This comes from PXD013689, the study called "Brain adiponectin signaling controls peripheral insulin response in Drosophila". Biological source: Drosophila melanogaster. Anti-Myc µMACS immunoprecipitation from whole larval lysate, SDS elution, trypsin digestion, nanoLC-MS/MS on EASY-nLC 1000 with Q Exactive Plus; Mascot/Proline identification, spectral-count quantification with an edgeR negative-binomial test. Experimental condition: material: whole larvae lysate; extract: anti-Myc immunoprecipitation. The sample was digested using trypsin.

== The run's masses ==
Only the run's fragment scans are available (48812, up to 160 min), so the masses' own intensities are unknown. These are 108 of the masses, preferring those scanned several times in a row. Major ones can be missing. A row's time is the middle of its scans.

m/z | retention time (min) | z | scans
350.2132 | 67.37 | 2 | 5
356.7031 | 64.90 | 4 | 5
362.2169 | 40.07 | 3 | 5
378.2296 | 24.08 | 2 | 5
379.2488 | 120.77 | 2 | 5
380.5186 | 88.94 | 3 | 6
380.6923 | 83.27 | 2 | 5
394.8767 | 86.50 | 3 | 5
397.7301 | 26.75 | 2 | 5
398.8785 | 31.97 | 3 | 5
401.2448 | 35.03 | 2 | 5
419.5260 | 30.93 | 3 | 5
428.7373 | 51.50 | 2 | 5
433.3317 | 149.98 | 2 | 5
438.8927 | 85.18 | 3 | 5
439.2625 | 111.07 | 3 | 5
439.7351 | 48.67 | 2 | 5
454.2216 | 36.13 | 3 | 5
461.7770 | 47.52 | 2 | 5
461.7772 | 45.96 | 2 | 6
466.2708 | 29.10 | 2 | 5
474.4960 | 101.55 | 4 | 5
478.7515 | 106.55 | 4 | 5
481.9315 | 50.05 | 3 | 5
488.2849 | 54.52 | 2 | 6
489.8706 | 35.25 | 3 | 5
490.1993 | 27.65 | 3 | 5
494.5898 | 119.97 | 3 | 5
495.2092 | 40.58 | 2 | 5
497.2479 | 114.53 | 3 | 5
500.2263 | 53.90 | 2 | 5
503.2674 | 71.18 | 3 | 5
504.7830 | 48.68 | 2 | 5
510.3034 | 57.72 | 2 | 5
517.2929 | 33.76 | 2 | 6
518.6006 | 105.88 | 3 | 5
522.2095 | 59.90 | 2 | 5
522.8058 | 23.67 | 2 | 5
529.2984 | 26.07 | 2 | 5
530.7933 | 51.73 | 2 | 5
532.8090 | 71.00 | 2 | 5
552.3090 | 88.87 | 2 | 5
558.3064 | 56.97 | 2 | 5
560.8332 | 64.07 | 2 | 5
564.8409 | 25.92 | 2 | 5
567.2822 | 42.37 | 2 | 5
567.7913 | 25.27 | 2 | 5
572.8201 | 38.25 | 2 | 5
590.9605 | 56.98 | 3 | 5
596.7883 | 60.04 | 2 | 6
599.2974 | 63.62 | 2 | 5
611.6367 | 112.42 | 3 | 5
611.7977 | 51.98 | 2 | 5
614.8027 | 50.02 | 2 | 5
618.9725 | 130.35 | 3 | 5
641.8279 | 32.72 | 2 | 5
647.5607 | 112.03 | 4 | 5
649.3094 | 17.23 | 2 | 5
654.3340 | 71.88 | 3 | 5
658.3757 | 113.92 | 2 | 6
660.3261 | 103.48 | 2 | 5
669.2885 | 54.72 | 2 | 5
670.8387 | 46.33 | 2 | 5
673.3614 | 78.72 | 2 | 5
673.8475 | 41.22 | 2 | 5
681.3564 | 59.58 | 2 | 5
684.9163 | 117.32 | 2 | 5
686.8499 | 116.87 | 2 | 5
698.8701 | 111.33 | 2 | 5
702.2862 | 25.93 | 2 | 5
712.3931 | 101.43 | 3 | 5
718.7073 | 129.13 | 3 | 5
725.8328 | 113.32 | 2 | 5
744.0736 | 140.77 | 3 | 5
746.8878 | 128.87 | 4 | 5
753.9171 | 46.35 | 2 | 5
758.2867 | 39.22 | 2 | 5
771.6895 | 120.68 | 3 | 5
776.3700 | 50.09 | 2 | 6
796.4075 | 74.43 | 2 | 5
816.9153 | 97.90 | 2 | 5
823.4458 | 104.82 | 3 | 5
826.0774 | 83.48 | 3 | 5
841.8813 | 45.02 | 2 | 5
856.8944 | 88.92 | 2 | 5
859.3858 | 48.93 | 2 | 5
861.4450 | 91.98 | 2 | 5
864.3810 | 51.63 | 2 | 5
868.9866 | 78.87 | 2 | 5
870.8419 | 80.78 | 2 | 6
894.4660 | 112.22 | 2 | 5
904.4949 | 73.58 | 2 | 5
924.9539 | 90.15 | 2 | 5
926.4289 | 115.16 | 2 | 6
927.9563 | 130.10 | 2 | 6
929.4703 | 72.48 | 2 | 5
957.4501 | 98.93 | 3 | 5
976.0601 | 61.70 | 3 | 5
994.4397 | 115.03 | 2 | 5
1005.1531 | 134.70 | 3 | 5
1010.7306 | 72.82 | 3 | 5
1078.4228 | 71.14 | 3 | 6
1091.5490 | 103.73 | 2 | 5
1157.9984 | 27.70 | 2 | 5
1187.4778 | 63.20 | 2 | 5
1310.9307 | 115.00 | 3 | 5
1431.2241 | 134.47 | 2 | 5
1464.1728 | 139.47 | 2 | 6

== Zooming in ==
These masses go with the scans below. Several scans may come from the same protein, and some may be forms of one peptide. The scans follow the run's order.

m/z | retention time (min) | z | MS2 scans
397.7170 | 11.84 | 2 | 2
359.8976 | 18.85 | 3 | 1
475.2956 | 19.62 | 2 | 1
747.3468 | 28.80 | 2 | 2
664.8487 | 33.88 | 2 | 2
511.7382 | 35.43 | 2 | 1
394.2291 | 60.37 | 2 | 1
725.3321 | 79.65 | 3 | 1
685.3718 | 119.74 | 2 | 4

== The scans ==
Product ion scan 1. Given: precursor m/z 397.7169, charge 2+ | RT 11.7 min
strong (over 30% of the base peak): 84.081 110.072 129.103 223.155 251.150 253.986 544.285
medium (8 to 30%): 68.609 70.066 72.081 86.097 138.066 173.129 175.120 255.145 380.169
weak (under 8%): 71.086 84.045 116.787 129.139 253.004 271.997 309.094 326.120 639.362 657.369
Fragment assignments: 175.120 y1 +R, 544.285 y5, 657.369 y6 +L, 251.150 b2 +HL, 255.145 y2-NH3, 639.362 y6-H2O, 223.155 a2, 70.066 immonium P, 86.097 immonium L/I, 110.072 immonium H
Candidates, best first: {"HLSNAPR": "95%"}
Protein: Leucine-rich PPR motif-containing protein, mitochondrial (bsf, Q9VJ86)

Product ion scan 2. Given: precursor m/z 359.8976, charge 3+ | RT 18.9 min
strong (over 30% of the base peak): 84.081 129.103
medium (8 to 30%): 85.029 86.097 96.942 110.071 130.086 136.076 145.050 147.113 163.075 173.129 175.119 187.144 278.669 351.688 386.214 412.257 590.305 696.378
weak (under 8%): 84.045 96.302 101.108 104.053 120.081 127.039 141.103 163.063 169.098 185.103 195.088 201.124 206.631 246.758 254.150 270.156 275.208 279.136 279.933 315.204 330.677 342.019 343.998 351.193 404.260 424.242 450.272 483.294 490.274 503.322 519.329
Fragment assignments: 147.113 y1 +K, 315.204 y3 +PA, 412.257 y4 +P, 206.631 y4++, 483.294 y5 +A, 404.260 y8++ +PVK, 129.103 y1-H2O, 130.086 y1-NH3, 201.124 y2-NH3, 254.150 b3-NH3, 450.272 b5-NH3, 101.108 a1, 84.081 immonium K-NH3
Candidates, best first: {"KAAPVKAPPAK": "99%"}
Protein: Nopp140-like nucleolar protein (Nopp140, Q7Z2C9)

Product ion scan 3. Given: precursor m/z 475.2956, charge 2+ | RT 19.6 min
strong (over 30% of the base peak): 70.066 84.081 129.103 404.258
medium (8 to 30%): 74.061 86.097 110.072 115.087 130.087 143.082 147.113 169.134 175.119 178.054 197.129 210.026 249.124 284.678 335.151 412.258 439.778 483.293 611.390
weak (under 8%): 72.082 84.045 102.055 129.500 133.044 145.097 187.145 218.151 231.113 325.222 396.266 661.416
Relative to scan 2, this peptide measures about 128.09 Da lighter. Shared peaks include scan 2's y1, y4, y5 and y8++.
Fragment assignments: 147.113 y1 +K, 218.151 y2 +A, 412.258 y4 +PP, 483.293 y5 +A, 611.390 y6 +K, 404.258 y8++ +PV, 439.778 y9++ +A, 143.082 b2 +AA, 129.103 y1-H2O, 130.087 y1-NH3, 115.087 a2, 169.134 internal PV-CO, 197.129 internal PV, 325.222 internal PVK, 70.066 immonium P, 72.082 immonium V, 84.081 immonium K-NH3
Candidates, best first: {"AAPVKAPPAK": "99%"}
Protein: Nopp140-like nucleolar protein (Nopp140, Q7Z2C9)

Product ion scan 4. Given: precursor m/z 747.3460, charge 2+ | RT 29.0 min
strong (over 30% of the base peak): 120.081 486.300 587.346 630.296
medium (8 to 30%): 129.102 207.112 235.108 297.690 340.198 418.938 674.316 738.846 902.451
Fragment assignments: 486.300 y4, 587.346 y5 +T, 902.451 y8 +DEA, 630.296 y12++, 235.108 b2 +FS, 129.102 y1-H2O, 207.112 a2, 340.198 internal PNK, 120.081 immonium F
Candidates, best first: {"FSGGDQDEATPNKK": "90%"}
Protein: Nopp140-like nucleolar protein (Nopp140, Q7Z2C9)

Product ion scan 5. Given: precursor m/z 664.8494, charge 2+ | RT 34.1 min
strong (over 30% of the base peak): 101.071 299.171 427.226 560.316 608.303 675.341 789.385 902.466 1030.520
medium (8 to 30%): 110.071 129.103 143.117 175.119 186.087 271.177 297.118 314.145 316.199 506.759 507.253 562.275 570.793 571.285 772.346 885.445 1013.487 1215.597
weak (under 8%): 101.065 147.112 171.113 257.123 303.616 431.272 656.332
Fragment assignments: 175.119 y1 +R, 431.272 y3 +QK, 560.316 y4 +E, 675.341 y5 +D, 789.385 y6 +N, 902.466 y7 +L, 1030.520 y8 +Q, 1215.597 y10 +GQ, 608.303 y10++, 171.113 b2 +IG, 299.171 b3 +Q, 427.226 b4 +Q, 885.445 y7-NH3, 1013.487 y8-NH3, 506.759 y8-H2O++, 507.253 y8-NH3++, 570.793 y9-H2O++, 571.285 y9-NH3++, 143.117 a2, 271.177 a3, 656.332 precursor-NH3++, 186.087 internal GQ, 257.123 internal QQ, 314.145 internal GQQ, 101.071 immonium Q
Candidates, best first: {"IGQQLNDEQKR": "99%"}
Protein: Leucine-rich PPR motif-containing protein, mitochondrial (bsf, Q9VJ86)

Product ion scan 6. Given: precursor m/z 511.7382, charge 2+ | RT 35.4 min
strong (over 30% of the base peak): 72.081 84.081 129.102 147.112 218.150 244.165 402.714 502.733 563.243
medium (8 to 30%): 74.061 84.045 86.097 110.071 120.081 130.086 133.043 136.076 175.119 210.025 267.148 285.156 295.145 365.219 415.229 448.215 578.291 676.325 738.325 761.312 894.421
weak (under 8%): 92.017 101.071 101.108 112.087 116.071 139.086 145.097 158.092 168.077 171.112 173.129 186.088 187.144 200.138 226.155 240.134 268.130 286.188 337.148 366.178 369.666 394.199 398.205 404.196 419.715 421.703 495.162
Fragment assignments: 147.112 y1 +K, 244.165 y2 +P, 415.229 y4 +GN, 578.291 y5 +Y, 738.325 y6 +C(cam), 369.666 y6++, 894.421 y8 +GV, 186.088 b2 +QG, 285.156 b3 +V, 129.102 y1-H2O, 130.086 y1-NH3, 226.155 y2-H2O, 398.205 y4-NH3, 168.077 b2-H2O, 267.148 b3-H2O, 268.130 b3-NH3, 761.312 b7-H2O, 101.071 a1, 158.092 a2, 502.733 precursor-H2O++, 72.081 immonium V, 84.045 immonium Q-NH3, 84.081 immonium K-NH3, 101.108 immonium K, 133.043 immonium C(cam), 136.076 immonium Y
Candidates, best first: {"QGVC(cam)YGNPK": "99%"}
Protein: serine C-palmitoyltransferase (lace, Q9U912)

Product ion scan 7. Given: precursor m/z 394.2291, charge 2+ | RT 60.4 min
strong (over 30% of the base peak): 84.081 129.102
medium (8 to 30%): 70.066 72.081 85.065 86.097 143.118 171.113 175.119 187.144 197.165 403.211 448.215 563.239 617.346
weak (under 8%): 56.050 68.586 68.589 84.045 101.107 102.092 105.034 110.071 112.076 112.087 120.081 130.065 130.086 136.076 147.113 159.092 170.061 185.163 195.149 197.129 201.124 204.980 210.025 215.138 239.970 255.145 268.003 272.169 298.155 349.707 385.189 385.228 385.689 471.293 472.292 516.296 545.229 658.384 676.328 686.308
Fragment assignments: 175.119 y1 +R, 272.169 y2 +P, 403.211 y3 +M, 516.296 y4 +I, 617.346 y5 +T, 171.113 b2 +AV, 255.145 y2-NH3, 349.707 y6-H2O++, 143.118 a2, 385.228 precursor-H2O++, 70.066 immonium P, 72.081 immonium V, 86.097 immonium L/I, 112.087 immonium R-NH3
Candidates, best first: {"AVTIMPR": "98%"}
Protein: Protein crooked neck (crn, P17886)

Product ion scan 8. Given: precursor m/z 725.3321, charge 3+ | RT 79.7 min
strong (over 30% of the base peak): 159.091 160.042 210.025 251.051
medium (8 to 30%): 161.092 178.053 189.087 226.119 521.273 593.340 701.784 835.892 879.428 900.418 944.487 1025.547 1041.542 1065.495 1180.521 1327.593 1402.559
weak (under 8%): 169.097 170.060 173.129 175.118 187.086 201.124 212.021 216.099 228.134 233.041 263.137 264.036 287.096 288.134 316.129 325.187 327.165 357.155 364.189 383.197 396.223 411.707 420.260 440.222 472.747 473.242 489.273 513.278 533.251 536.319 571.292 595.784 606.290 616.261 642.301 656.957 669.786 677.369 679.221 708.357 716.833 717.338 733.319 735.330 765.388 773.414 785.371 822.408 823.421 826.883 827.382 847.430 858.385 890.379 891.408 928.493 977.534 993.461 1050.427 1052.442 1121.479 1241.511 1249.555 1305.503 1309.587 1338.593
Fragment assignments: 536.319 y5, 593.340 y6 +G, 765.388 y8 +GD, 383.197 y8++, 822.408 y9 +G, 411.707 y9++, 879.428 y10 +G, 440.222 y10++, 1065.495 y12 +GE, 533.251 y12++, 1180.521 y13 +N(deam), 1327.593 y14 +F, 785.371 y16++ +NK, 835.892 y17++ +T, 900.418 y18++ +E, 993.461 y19++ +W, 189.087 b2 +ST, 1309.587 y14-H2O, 826.883 y17-H2O++, 827.382 y17-NH3++, 891.408 y18-H2O++, 357.155 b3-H2O, 161.092 a2, 287.096 internal GGGD, 159.091 immonium W
Candidates, best first: {"STWETNKFN(deam)GEGGGDGGGFKK": "99%"}
Protein: Nopp140-like nucleolar protein (Nopp140, Q7Z2C9)

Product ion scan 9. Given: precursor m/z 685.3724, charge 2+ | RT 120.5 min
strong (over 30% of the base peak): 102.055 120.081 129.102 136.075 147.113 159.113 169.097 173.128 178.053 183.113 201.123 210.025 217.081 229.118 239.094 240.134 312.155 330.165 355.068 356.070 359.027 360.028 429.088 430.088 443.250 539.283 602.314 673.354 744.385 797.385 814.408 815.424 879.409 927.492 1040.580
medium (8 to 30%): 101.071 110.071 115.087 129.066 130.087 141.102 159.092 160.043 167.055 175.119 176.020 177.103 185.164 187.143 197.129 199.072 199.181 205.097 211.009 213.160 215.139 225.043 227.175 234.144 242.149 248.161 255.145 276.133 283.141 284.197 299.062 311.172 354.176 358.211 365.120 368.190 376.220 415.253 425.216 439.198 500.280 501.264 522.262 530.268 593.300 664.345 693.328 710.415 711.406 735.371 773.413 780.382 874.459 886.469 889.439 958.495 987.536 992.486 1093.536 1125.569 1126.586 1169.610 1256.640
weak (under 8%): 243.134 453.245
Fragment assignments: 147.113 y1 +K, 248.161 y2 +T, 376.220 y3 +Q, 539.283 y4 +Y, 814.408 y6 +QF, 927.492 y7 +L, 1040.580 y8 +I, 1169.610 y9 +E, 1256.640 y10 +S, 201.123 b2 +LS, 330.165 b3 +E, 443.250 b4 +I, 129.102 y1-H2O, 130.087 y1-NH3, 358.211 y3-H2O, 522.262 y4-NH3, 797.385 y6-NH3, 183.113 b2-H2O, 312.155 b3-H2O, 173.128 a2, 415.253 a4, 439.198 internal QFY, 101.071 immonium Q, 102.055 immonium E, 120.081 immonium F, 136.075 immonium Y
Candidates, best first: {"LSEILQFYQTK": "99%"}
Protein: Nopp140-like nucleolar protein (Nopp140, Q7Z2C9)

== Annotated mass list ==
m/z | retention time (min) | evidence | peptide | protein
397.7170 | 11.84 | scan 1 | HLSNAPR | bsf
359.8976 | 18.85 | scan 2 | KAAPVKAPPAK | Nopp140
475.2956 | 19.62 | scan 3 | AAPVKAPPAK | Nopp140
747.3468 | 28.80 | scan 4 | FSGGDQDEATPNKK | Nopp140
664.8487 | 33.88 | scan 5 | IGQQLNDEQKR | bsf
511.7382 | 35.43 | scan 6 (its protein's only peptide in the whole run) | QGVC(cam)YGNPK | lace (rests on one peptide)
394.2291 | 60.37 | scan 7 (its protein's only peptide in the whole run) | AVTIMPR | crn (rests on one peptide)
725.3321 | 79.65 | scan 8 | STWETNKFN(deam)GEGGGDGGGFKK | Nopp140
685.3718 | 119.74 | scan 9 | LSEILQFYQTK | Nopp140

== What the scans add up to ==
- Scans 1 and 5: 2 peptides of Leucine-rich PPR motif-containing protein, mitochondrial (bsf, Q9VJ86). These scans cover residues 1159-1169 and 1272-1278 of its 1412 residues.
- Scans 2, 3, 4, 8 and 9: 5 peptides of Nopp140-like nucleolar protein (Nopp140, Q7Z2C9). These scans cover residues 43-53, 146-156, 559-572 and 609-629 of its 720 residues.